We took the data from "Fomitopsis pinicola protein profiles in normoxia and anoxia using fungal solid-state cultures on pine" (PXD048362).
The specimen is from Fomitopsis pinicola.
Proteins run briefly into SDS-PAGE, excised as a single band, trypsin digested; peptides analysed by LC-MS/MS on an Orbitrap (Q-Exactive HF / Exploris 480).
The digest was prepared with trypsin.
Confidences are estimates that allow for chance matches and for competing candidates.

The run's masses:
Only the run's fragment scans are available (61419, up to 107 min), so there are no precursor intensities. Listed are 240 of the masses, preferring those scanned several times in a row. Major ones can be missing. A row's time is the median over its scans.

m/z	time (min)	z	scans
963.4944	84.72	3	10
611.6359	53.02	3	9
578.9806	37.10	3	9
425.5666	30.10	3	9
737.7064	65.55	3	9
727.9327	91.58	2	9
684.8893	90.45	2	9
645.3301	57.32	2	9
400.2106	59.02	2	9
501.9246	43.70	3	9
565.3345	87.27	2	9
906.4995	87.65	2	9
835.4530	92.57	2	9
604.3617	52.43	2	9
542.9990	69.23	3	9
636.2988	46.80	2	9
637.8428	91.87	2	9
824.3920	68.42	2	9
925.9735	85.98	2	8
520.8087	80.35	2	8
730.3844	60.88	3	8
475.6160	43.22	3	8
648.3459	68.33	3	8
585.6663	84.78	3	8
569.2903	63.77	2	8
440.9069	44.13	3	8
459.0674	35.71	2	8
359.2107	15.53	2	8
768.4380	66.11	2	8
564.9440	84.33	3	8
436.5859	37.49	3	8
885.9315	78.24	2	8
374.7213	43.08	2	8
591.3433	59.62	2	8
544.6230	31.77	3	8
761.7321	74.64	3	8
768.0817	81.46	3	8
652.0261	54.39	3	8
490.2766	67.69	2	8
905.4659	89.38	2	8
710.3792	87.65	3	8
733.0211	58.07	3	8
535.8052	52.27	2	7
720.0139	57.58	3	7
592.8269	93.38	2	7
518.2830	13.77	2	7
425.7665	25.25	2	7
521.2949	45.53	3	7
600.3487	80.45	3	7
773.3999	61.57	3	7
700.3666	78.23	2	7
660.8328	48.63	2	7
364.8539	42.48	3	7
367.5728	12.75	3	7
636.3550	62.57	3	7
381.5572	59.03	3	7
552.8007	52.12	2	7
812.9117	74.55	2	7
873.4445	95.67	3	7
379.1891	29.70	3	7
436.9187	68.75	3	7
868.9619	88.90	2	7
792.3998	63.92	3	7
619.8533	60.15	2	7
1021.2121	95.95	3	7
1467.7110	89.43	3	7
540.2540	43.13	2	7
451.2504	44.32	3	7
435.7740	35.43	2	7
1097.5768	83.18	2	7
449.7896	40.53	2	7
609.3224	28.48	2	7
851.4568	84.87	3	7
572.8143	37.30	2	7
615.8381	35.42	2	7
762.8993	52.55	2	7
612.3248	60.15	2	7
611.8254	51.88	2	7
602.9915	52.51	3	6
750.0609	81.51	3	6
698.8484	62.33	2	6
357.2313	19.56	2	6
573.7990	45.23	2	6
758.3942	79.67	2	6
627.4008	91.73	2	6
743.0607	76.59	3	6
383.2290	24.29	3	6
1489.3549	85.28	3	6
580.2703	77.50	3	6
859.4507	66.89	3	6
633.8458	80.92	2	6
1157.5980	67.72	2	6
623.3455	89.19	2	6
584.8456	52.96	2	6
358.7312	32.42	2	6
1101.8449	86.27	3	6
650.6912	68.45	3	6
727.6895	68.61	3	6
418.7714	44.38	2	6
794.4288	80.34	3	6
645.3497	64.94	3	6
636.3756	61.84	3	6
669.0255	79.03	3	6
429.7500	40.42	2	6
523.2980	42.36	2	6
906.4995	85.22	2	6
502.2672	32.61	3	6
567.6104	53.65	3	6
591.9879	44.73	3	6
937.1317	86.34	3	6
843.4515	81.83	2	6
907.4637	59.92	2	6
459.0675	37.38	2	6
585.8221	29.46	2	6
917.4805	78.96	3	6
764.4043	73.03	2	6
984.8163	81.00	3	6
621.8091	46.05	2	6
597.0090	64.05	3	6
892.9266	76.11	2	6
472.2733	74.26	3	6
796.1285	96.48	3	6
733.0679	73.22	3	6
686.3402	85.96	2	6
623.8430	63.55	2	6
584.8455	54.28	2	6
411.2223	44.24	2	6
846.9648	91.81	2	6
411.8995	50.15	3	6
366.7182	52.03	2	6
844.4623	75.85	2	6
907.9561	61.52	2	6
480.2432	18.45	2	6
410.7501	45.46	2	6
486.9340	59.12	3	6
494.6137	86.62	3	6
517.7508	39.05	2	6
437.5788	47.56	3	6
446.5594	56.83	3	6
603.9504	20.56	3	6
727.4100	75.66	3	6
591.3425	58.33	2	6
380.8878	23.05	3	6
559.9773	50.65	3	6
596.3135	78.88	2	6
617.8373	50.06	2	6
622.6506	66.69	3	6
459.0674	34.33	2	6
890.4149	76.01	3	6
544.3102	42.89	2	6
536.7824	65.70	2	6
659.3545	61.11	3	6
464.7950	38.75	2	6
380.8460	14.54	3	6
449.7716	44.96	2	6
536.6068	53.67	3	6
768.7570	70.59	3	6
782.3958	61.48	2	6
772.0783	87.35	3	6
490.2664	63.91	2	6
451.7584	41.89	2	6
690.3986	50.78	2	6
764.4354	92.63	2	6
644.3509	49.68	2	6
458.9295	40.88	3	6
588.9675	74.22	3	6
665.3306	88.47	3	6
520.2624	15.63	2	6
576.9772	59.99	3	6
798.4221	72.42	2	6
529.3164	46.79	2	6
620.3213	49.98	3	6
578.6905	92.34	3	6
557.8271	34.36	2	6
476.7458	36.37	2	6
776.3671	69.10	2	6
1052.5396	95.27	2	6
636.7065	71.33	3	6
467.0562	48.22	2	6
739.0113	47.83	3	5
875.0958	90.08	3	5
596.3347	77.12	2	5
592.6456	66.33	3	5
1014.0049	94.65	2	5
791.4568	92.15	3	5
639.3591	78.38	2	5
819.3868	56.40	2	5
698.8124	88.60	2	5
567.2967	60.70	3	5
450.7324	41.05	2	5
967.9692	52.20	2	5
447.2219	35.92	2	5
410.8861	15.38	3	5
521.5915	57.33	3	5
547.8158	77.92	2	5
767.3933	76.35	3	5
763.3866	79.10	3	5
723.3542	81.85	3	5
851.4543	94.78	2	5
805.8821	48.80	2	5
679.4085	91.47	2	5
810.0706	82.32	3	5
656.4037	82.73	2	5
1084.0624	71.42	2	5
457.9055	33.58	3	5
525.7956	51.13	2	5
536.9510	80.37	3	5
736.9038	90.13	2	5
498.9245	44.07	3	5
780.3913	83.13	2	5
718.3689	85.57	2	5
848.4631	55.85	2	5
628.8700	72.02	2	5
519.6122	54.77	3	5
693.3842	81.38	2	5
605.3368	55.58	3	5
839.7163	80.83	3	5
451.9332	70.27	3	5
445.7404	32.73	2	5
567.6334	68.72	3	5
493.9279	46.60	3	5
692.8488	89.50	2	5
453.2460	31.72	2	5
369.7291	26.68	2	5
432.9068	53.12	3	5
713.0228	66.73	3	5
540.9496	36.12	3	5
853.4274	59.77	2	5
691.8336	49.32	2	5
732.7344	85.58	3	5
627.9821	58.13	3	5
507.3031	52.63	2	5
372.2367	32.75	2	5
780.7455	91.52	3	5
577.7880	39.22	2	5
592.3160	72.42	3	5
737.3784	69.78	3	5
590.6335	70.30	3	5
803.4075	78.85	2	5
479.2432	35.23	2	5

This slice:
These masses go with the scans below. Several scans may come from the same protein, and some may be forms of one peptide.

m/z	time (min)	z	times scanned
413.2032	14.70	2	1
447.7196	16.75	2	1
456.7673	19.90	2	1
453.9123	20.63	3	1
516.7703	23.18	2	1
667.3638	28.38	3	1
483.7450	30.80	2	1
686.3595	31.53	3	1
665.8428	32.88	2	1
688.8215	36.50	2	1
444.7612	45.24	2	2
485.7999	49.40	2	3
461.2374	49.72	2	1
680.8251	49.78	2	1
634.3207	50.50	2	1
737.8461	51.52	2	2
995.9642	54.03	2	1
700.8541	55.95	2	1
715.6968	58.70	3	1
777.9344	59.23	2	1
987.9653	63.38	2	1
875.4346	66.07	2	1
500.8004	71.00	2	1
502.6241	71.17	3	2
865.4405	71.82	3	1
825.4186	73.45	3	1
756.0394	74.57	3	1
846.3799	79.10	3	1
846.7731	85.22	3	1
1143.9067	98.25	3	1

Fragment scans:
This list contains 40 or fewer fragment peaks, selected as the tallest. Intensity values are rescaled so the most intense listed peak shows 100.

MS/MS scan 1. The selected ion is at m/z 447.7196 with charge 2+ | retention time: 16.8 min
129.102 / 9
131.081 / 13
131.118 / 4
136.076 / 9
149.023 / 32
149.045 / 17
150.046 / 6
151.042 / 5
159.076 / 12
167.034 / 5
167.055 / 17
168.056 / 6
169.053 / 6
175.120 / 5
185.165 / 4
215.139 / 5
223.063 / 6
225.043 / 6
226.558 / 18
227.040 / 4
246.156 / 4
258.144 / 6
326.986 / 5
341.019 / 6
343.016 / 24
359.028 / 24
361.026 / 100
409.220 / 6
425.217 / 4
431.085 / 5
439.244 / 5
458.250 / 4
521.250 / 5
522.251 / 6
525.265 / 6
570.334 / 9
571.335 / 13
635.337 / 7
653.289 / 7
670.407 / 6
Best candidate: LQEDYAR
P(correct): 90%
Annotation: 175.12 y1; 246.16 y2; 409.22 y3; 653.29 y5; 136.08 immonium Y

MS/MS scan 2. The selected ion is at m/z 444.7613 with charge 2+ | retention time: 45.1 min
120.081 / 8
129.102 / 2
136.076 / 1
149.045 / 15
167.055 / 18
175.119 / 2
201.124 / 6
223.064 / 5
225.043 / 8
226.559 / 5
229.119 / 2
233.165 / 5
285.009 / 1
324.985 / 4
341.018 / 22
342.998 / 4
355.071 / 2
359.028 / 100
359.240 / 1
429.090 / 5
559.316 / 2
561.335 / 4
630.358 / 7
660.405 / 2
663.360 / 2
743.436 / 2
Best candidate: DLVTVVSR
P(correct): 90%
Annotation: 175.12 y1; 561.34 y5; 660.41 y6; 229.12 b2; 201.12 a2
Likely also present: FLAAEALR, 2+, precursor 445.76. Ions: 359.24 y3; 559.32 y5; 630.36 y6; 743.44 y7

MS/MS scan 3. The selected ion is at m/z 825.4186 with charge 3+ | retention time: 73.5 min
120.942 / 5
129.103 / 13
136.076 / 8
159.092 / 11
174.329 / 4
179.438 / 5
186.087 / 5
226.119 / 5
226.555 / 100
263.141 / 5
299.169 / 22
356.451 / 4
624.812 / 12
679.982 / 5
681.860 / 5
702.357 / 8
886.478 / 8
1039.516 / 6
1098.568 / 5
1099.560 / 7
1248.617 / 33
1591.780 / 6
Best candidate: IGQVAADDITELPQEYKDLEAR
P(correct): 60%
Annotation: 1248.62 y10; 624.81 y10^2; 1591.78 y13; 299.17 b3; 136.08 immonium Y

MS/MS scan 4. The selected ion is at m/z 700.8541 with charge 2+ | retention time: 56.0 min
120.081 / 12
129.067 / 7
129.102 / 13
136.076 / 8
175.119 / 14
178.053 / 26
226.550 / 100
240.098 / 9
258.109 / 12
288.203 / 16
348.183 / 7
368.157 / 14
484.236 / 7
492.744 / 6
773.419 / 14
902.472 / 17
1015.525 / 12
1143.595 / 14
Best candidate: EQQLEAEVADLR
P(correct): 99%
Annotation: 175.12 y1; 288.20 y2; 773.42 y7; 902.47 y8; 1143.60 y10; 258.11 b2; 240.10 b2-H2O; 368.16 b3-H2O

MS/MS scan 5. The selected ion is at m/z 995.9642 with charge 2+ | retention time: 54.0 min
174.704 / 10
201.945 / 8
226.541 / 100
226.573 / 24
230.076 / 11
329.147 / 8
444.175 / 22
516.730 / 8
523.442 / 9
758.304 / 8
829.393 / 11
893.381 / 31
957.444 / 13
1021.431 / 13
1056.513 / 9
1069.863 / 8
Best candidate: NDVDVGTGLVGAPAC[Carbamidomethyl]GDVM[Oxidation]K
P(correct): 90%
Annotation: 893.38 y8; 1021.43 y10; 230.08 b2; 329.15 b3; 444.18 b4; 957.44 y10-CH4SO; 1056.51 y11-CH4SO

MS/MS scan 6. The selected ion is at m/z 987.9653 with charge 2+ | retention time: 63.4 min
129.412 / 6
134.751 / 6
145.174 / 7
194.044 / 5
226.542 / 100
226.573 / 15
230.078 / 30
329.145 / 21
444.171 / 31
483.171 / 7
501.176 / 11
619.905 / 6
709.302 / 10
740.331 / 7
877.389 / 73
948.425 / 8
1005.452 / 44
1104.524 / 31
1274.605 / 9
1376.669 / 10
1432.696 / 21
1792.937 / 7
Compared with scan 5, the neutral mass is about 16.00 Da lighter. The peaks in common include that scan's b2, b3 and b4. Shifted by that mass: that scan's y8 to 877.39, y10 to 1005.45.
Best candidate: NDVDVGTGLVGAPAC[Carbamidomethyl]GDVMK
P(correct): 99%
Annotation: 709.30 y6; 877.39 y8; 948.43 y9; 1005.45 y10; 1104.52 y11; 1274.61 y13; 1432.70 y15; 230.08 b2; 329.15 b3; 444.17 b4; 740.33 b8-H2O; 501.18 PAC[Carbamidomethyl]GD internal

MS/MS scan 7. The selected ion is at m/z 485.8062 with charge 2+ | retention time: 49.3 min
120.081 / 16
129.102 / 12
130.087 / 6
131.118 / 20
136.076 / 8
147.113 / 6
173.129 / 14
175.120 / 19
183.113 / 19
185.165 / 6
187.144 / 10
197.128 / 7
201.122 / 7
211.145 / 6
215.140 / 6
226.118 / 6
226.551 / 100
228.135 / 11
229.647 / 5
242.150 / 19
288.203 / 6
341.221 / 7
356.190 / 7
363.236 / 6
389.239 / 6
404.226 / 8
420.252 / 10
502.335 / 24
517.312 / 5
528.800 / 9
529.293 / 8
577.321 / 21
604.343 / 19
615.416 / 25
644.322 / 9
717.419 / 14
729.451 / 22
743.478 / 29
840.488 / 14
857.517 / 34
Best candidate: INQLTILR
P(correct): 99%
Annotation: 175.12 y1; 288.20 y2; 502.34 y4; 615.42 y5; 743.48 y6; 857.52 y7; 228.14 b2; 356.19 b3; 363.24 y6-H2O^2; 840.49 y7-NH3; 420.25 y7-H2O^2

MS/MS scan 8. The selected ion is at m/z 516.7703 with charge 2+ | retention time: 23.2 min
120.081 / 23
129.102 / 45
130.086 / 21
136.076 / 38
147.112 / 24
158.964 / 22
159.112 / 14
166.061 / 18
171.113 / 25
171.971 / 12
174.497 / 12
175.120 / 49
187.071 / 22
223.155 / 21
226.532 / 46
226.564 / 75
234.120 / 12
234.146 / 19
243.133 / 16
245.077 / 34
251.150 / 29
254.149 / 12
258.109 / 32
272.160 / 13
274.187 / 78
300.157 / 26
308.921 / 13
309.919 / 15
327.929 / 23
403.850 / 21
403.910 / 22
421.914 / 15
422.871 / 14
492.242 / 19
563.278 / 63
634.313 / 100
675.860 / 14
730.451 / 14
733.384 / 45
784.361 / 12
Best candidate: EGLVAAETSR
P(correct): 99%
Annotation: 175.12 y1; 492.24 y4; 563.28 y5; 634.31 y6; 733.38 y7; 187.07 b2; 300.16 b3; 272.16 a3

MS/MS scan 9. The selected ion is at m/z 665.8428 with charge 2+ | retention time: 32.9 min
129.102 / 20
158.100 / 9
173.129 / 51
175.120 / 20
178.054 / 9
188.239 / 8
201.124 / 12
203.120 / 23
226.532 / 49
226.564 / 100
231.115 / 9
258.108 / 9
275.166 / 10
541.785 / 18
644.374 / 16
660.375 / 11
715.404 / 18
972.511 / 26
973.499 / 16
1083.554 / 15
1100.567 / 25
Best candidate: MVQEQALVQER
P(correct): 99%
Annotation: 175.12 y1; 644.37 y5; 715.40 y6; 972.51 y8; 1100.57 y9; 231.12 b2; 1083.55 y9-NH3; 541.79 y9-H2O^2; 203.12 a2

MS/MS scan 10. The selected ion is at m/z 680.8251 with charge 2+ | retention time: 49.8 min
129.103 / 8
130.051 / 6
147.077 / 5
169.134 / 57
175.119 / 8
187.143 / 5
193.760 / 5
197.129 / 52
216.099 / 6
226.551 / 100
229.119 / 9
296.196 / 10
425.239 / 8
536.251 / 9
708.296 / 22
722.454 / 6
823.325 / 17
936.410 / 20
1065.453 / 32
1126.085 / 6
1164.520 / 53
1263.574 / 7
Best candidate: PVVELDGDEMTR
P(correct): 99%
Annotation: 175.12 y1; 536.25 y4; 708.30 y6; 823.33 y7; 936.41 y8; 1065.45 y9; 1164.52 y10; 197.13 b2; 296.20 b3; 425.24 b4; 169.13 a2; 229.12 VE internal

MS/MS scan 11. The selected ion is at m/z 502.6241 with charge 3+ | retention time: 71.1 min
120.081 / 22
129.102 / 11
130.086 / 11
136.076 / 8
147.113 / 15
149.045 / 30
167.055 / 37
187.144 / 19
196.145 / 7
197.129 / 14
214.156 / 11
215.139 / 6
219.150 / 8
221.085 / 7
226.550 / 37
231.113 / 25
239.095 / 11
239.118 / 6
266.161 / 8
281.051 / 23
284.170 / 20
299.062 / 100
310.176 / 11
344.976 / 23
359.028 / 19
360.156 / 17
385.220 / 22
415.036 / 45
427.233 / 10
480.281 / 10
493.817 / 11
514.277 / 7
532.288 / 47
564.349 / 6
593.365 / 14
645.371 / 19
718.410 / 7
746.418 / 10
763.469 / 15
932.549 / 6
Best candidate: none found

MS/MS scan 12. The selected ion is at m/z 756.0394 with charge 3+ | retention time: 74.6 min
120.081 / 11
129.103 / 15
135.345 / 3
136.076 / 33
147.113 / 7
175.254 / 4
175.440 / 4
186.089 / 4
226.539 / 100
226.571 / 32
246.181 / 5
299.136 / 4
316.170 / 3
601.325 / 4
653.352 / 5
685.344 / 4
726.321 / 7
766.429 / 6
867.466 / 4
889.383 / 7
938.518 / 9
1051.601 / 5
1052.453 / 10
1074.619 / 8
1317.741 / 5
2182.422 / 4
Best candidate: HGSPFEAYYYLATIQAAHAR
P(correct): 90%
Annotation: 653.35 y6; 766.43 y7; 867.47 y8; 938.52 y9; 1051.60 y10; 726.32 b7; 889.38 b8; 1052.45 b9; 120.08 immonium F; 136.08 immonium Y

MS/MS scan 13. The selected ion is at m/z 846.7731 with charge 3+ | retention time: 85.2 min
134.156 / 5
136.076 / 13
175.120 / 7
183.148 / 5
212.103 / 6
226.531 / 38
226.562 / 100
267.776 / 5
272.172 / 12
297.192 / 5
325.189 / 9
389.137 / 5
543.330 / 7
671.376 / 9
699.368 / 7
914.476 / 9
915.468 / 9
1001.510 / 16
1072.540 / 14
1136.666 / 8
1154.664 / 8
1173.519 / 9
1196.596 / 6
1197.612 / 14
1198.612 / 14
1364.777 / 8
Best candidate: IFYQGSIYGLPGGIASGGEGASAIPR
P(correct): 90%
Annotation: 175.12 y1; 272.17 y2; 543.33 y5; 914.48 y10; 1001.51 y11; 1072.54 y12; 212.10 PGG internal; 325.19 GLPG internal; 136.08 immonium Y

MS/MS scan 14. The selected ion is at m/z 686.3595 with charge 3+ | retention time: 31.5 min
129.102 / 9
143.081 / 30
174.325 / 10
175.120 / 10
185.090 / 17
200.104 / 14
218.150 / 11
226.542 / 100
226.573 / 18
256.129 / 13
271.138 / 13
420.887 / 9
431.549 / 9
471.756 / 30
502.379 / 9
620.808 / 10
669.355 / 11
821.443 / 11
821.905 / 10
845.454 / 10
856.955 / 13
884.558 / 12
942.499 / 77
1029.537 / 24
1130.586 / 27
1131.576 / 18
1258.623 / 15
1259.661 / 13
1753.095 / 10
Best candidate: AATTAAQALQTSPGGGEEKLR
P(correct): 90%
Annotation: 175.12 y1; 845.45 y8; 942.50 y9; 471.76 y9^2; 1029.54 y10; 1130.59 y11; 821.44 y16^2; 856.96 y17^2; 143.08 b2; 200.10 AQ internal

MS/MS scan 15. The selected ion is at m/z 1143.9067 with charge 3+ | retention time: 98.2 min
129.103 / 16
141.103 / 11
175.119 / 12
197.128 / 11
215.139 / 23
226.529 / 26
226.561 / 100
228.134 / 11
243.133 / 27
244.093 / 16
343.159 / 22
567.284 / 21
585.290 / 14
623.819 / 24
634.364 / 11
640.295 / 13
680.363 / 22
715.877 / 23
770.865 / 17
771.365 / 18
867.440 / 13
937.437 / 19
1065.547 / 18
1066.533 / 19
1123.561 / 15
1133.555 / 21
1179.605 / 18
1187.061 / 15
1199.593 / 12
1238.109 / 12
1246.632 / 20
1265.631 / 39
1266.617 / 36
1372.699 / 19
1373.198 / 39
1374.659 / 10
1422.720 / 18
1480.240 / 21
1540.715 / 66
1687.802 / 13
Best candidate: no peptide assigned

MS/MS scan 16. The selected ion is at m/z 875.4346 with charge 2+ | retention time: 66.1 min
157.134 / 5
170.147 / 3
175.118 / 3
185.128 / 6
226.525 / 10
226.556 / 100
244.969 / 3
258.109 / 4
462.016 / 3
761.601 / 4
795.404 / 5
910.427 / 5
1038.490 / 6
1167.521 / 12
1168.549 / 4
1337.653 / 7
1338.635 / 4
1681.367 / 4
Best candidate: AIVEGIEQDYAGISER
P(correct): 90%
Annotation: 175.12 y1; 795.40 y7; 910.43 y8; 1038.49 y9; 1167.52 y10; 1337.65 y12; 185.13 b2; 157.13 a2

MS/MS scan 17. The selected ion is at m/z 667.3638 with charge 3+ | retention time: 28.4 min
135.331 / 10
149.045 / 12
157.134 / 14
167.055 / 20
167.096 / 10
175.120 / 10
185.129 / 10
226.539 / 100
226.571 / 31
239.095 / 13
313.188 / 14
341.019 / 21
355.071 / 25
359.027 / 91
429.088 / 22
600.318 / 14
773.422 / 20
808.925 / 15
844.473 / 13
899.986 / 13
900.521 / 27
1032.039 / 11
Best candidate: ALQAAHAAQTHQLTQALAR
P(correct): 90%
Annotation: 175.12 y1; 900.52 y8; 773.42 y14^2; 808.93 y15^2; 185.13 b2; 313.19 b3; 899.99 y17-NH3^2; 157.13 a2

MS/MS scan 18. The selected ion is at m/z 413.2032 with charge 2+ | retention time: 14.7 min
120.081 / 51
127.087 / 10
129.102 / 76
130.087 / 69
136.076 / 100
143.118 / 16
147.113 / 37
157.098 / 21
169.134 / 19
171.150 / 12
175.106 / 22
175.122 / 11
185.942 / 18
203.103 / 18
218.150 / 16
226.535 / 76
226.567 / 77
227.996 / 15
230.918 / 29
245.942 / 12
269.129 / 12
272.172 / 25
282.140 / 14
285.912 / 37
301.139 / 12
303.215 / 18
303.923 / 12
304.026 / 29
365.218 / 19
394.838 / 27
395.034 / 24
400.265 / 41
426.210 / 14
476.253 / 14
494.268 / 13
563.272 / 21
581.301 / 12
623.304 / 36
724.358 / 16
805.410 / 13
Best candidate: TTEEFAK
P(correct): 99%
Annotation: 147.11 y1; 218.15 y2; 365.22 y3; 623.30 y5; 724.36 y6; 203.10 b2; 129.10 y1-H2O; 130.09 y1-NH3; 476.25 y4-H2O; 175.11 a2; 120.08 immonium F

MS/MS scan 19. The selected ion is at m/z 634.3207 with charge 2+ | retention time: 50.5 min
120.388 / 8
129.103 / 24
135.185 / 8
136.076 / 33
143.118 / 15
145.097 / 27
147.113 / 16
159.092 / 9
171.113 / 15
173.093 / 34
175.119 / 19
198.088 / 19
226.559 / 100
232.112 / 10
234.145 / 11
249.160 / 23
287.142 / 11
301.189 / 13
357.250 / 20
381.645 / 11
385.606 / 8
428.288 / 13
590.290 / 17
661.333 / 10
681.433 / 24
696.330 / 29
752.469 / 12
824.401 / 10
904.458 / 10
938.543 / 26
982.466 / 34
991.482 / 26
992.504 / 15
Best candidate: TAIGTYAGAWEK
P(correct): 99%
Annotation: 147.11 y1; 590.29 y5; 661.33 y6; 824.40 y7; 982.47 y9; 173.09 b2; 129.10 y1-H2O; 145.10 a2; 136.08 immonium Y; 159.09 immonium W

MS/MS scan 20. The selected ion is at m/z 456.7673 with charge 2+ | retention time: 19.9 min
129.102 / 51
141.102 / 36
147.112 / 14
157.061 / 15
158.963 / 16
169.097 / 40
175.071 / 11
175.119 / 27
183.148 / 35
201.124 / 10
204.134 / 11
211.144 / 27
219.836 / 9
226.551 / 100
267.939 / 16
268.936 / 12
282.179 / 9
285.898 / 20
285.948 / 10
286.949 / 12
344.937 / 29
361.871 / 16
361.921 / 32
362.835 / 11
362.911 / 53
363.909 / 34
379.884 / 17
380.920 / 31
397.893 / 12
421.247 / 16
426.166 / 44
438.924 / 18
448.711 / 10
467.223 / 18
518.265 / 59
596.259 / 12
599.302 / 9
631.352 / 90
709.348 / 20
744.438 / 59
Best candidate: APILSQQR
P(correct): 98%
Annotation: 175.12 y1; 518.27 y4; 631.35 y5; 744.44 y6; 421.25 y7^2; 169.10 b2; 282.18 b3; 141.10 a2

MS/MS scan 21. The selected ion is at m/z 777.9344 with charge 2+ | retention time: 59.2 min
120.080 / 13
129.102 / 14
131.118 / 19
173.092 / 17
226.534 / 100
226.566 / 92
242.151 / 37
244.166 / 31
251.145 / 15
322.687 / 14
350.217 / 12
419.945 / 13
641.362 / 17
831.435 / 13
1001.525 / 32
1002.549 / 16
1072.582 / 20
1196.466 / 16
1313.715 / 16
Best candidate: LQAGLAGLNLGQSANK
P(correct): 75%
Lower-ranked matches: LQAGLAGLNIGQSANK (15%)
Mass alone cannot separate the I and L versions.
Annotation for the first candidate: 831.44 y8; 1001.53 y10; 1072.58 y11; 1313.72 y14; 242.15 b2; 129.10 y1-H2O

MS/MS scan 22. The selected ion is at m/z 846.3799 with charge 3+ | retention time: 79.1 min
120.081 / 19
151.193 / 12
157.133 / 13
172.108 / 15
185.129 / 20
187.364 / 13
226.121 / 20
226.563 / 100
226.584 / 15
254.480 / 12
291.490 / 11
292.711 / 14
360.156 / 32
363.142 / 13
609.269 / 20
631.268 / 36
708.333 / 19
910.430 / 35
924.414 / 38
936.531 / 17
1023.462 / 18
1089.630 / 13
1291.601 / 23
Best candidate: no reliable match

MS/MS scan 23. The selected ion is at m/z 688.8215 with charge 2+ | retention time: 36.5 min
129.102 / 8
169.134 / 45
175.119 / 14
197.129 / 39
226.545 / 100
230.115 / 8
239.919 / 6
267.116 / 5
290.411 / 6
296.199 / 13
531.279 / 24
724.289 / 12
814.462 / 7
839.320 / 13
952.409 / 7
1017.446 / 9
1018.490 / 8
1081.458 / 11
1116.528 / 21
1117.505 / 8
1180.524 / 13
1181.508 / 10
Compared with scan 10, the neutral mass is about 15.99 Da heavier. Shared peaks include scan 10's b2, b3 and y1. Shifted by that mass: scan 10's y6 to 724.29, y7 to 839.32, y8 to 952.41, y9 to 1081.46, y10 to 1180.52.
Best candidate: PVVELDGDEM[Oxidation]TR
P(correct): 99%
Annotation: 175.12 y1; 724.29 y6; 839.32 y7; 952.41 y8; 1081.46 y9; 1180.52 y10; 197.13 b2; 296.20 b3; 1017.45 y9-CH4SO; 169.13 a2

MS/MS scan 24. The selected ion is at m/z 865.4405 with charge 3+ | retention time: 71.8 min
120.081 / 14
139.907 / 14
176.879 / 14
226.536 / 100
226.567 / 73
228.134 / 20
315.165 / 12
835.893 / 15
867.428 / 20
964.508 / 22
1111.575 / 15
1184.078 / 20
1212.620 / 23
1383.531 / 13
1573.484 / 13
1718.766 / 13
Best candidate: VQSLQGQLAEQEATFSSEASSLKR
P(correct): 60%
Annotation: 964.51 y9; 1111.58 y10; 1212.62 y11; 228.13 b2; 315.17 b3; 120.08 immonium F

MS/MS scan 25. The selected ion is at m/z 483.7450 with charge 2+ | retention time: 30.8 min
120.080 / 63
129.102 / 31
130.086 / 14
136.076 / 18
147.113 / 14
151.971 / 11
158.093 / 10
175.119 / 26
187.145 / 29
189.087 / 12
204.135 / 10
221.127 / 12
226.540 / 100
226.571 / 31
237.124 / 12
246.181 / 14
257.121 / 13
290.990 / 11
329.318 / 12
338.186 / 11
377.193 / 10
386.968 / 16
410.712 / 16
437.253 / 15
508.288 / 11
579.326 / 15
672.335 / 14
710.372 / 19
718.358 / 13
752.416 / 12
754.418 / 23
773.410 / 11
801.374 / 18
Best candidate: GAQMALGYR
P(correct): 99%
Annotation: 175.12 y1; 338.19 y2; 508.29 y4; 579.33 y5; 710.37 y6; 257.12 b3; 158.09 y1-NH3; 377.19 y3-H2O; 136.08 immonium Y

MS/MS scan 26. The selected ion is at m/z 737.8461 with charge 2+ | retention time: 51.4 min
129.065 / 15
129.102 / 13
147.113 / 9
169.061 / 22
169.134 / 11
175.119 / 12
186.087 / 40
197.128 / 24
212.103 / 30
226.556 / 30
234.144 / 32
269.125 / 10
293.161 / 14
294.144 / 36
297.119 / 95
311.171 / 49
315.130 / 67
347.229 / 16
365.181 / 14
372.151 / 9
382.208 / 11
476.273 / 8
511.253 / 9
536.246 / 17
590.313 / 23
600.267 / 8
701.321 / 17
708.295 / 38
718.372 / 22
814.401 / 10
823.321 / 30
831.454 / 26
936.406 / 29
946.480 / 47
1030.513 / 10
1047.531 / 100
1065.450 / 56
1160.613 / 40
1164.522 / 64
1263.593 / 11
Relative to scan 10, the neutral mass is about 114.04 Da heavier. Shared peaks include scan 10's y1, y4, y6, y7, y8, y9 and y10. Moved by the same mass: scan 10's b2 to 311.17 (b3 here).
Best candidate: NPVVELDGDEMTR
P(correct): 99%
Annotation: 175.12 y1; 536.25 y4; 708.30 y6; 823.32 y7; 936.41 y8; 1065.45 y9; 1164.52 y10; 1263.59 y11; 212.10 b2; 311.17 b3; 293.16 b3-H2O; 294.14 b3-NH3
Likely also present: EGQITDLQNEISK, 2+, precursor 737.87. Ions: 147.11 y1; 234.14 y2; 315.13 b3; 347.23 y3; 476.27 y4; 590.31 y5; 718.37 y6; 831.45 y7; 946.48 y8; 1047.53 y9; 1160.61 y10

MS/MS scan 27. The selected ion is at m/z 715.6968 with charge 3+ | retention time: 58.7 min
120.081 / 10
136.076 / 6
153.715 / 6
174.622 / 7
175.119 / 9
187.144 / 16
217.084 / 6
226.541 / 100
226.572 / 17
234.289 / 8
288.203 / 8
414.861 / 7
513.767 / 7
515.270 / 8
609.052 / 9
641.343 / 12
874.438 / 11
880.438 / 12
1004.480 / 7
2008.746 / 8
Best candidate: RLENQIQM[Oxidation]LENQTQDLR
P(correct): 90%
Annotation: 175.12 y1; 288.20 y2; 874.44 y7; 641.34 b5

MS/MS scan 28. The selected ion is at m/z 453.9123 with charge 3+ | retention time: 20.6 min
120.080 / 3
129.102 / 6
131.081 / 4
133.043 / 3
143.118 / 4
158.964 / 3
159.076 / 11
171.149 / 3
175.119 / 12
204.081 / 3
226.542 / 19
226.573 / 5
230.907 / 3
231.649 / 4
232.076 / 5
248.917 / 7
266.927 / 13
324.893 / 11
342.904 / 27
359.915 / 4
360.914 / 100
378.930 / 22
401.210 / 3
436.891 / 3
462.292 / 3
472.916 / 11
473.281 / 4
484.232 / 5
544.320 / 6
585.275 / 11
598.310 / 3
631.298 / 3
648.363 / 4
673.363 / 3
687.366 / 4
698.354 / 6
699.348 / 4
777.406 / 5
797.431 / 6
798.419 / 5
Best candidate: KLGTESAEANLAR
P(correct): 90%
Annotation: 175.12 y1; 473.28 y4; 544.32 y5; 673.36 y6; 687.37 b7

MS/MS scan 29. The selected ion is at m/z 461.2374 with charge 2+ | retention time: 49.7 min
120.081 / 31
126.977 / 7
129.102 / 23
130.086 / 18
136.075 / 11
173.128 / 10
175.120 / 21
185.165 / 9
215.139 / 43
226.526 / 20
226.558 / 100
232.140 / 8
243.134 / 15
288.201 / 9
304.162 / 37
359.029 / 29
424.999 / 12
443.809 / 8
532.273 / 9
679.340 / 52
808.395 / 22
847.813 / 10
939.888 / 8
Best candidate: IEFLDER
P(correct): 90%
Annotation: 175.12 y1; 304.16 y2; 532.27 y4; 679.34 y5; 243.13 b2; 215.14 a2; 120.08 immonium F

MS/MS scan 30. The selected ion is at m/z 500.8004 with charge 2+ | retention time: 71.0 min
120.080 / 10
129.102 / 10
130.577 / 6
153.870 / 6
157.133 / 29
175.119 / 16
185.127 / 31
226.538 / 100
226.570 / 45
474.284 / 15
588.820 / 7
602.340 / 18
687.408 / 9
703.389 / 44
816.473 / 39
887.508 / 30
Best candidate: LALTQWIR
P(correct): 99%
Annotation: 175.12 y1; 474.28 y3; 602.34 y4; 703.39 y5; 816.47 y6; 887.51 y7; 185.13 b2; 157.13 a2

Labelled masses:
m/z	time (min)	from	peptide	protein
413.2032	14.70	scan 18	TTEEFAK	Uncharacterized protein (S8DWI0)
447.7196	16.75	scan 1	LQEDYAR	Uncharacterized protein (S8DWI0)
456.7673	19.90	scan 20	APILSQQR	Uncharacterized protein (S8DWI0)
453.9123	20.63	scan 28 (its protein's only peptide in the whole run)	KLGTESAEANLAR	E3 ubiquitin-protein ligase PEP5 (S8DNX5) (rests on one peptide)
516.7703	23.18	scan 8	EGLVAAETSR	Uncharacterized protein (S8DWI0)
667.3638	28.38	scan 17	ALQAAHAAQTHQLTQALAR	Uncharacterized protein (S8DWI0)
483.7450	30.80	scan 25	GAQMALGYR	HCP-like protein (S8EC46)
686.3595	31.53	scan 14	AATTAAQALQTSPGGGEEKLR	BAR domain-containing protein (S8EXK5)
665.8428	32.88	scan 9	MVQEQALVQER	Uncharacterized protein (S8DWI0)
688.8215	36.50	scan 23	PVVELDGDEM[Oxidation]TR	Isocitrate dehydrogenase [NADP] (A0A165M2W0)
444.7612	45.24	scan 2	DLVTVVSR	Uncharacterized protein (S8DWI0)
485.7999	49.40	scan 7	INQLTILR	Uncharacterized protein (S8DWI0)
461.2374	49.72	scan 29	IEFLDER	Uncharacterized protein (S8DWI0)
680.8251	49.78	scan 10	PVVELDGDEMTR	Isocitrate dehydrogenase [NADP] (A0A165M2W0)
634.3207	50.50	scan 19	TAIGTYAGAWEK	BAR domain-containing protein (S8EXK5)
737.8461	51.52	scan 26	NPVVELDGDEMTR	Isocitrate dehydrogenase [NADP] (A0A165M2W0)
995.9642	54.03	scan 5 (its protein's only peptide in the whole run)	NDVDVGTGLVGAPAC[Carbamidomethyl]GDVM[Oxidation]K	Iron-sulfur cluster assembly protein (S8EHS3) (rests on one peptide)
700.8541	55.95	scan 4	EQQLEAEVADLR	Uncharacterized protein (S8DWI0)
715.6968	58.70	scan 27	RLENQIQM[Oxidation]LENQTQDLR	Uncharacterized protein (S8DWI0)
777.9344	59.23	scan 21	LQAGLAGLNLGQSANK (I or L uncertain)	BAR domain-containing protein (S8EXK5)
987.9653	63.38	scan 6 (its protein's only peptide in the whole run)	NDVDVGTGLVGAPAC[Carbamidomethyl]GDVMK	Iron-sulfur cluster assembly protein (S8EHS3) (rests on one peptide)
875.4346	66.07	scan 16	AIVEGIEQDYAGISER	Uncharacterized protein (S8DWI0)
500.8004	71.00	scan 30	LALTQWIR	HCP-like protein (S8EC46)
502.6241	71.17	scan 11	unassigned	-
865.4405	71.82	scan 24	VQSLQGQLAEQEATFSSEASSLKR (uncertain)	Uncharacterized protein (S8DWI0), if the peptide is right
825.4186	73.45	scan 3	IGQVAADDITELPQEYKDLEAR (uncertain)	BAR domain-containing protein (S8EXK5), if the peptide is right
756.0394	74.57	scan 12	HGSPFEAYYYLATIQAAHAR	HCP-like protein (S8EC46)
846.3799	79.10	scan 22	unassigned	-
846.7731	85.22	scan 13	IFYQGSIYGLPGGIASGGEGASAIPR	HCP-like protein (S8EC46)
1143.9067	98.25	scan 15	unassigned	-

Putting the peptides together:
- Scans 1, 2, 4, 7, 8, 9, 16, 17, 18, 20, 27 and 29: 12 peptides of Uncharacterized protein (FOMPIDRAFT_148537, S8DWI0, Fomitopsis schrenkii). These scans cover residues 181-188, 297-315, 353-368, 478-484, 507-514, 787-793, 796-806, 905-921, 952-958, 961-970, 1016-1027 and 1349-1356 of its 1983 residues. Scan 24 may belong here too.
- Scans 10, 23 and 26: 2 peptides of Isocitrate dehydrogenase [NADP] (DAEQUDRAFT_539226, A0A165M2W0, Daedalea quercina). These scans cover residues 43-55 of its 448 residues.
- Scans 12, 13, 25 and 30: 4 peptides of HCP-like protein (FOMPIDRAFT_1143800, S8EC46, Fomitopsis schrenkii). These scans cover residues 235-243, 352-377, 521-540 and 639-646 of its 933 residues.
- Scans 14, 19 and 21: 3 peptides of BAR domain-containing protein (FOMPIDRAFT_1026260, S8EXK5, Fomitopsis schrenkii). These scans cover residues 7-22 and 138-170 of its 310 residues. Scan 3 may belong here too.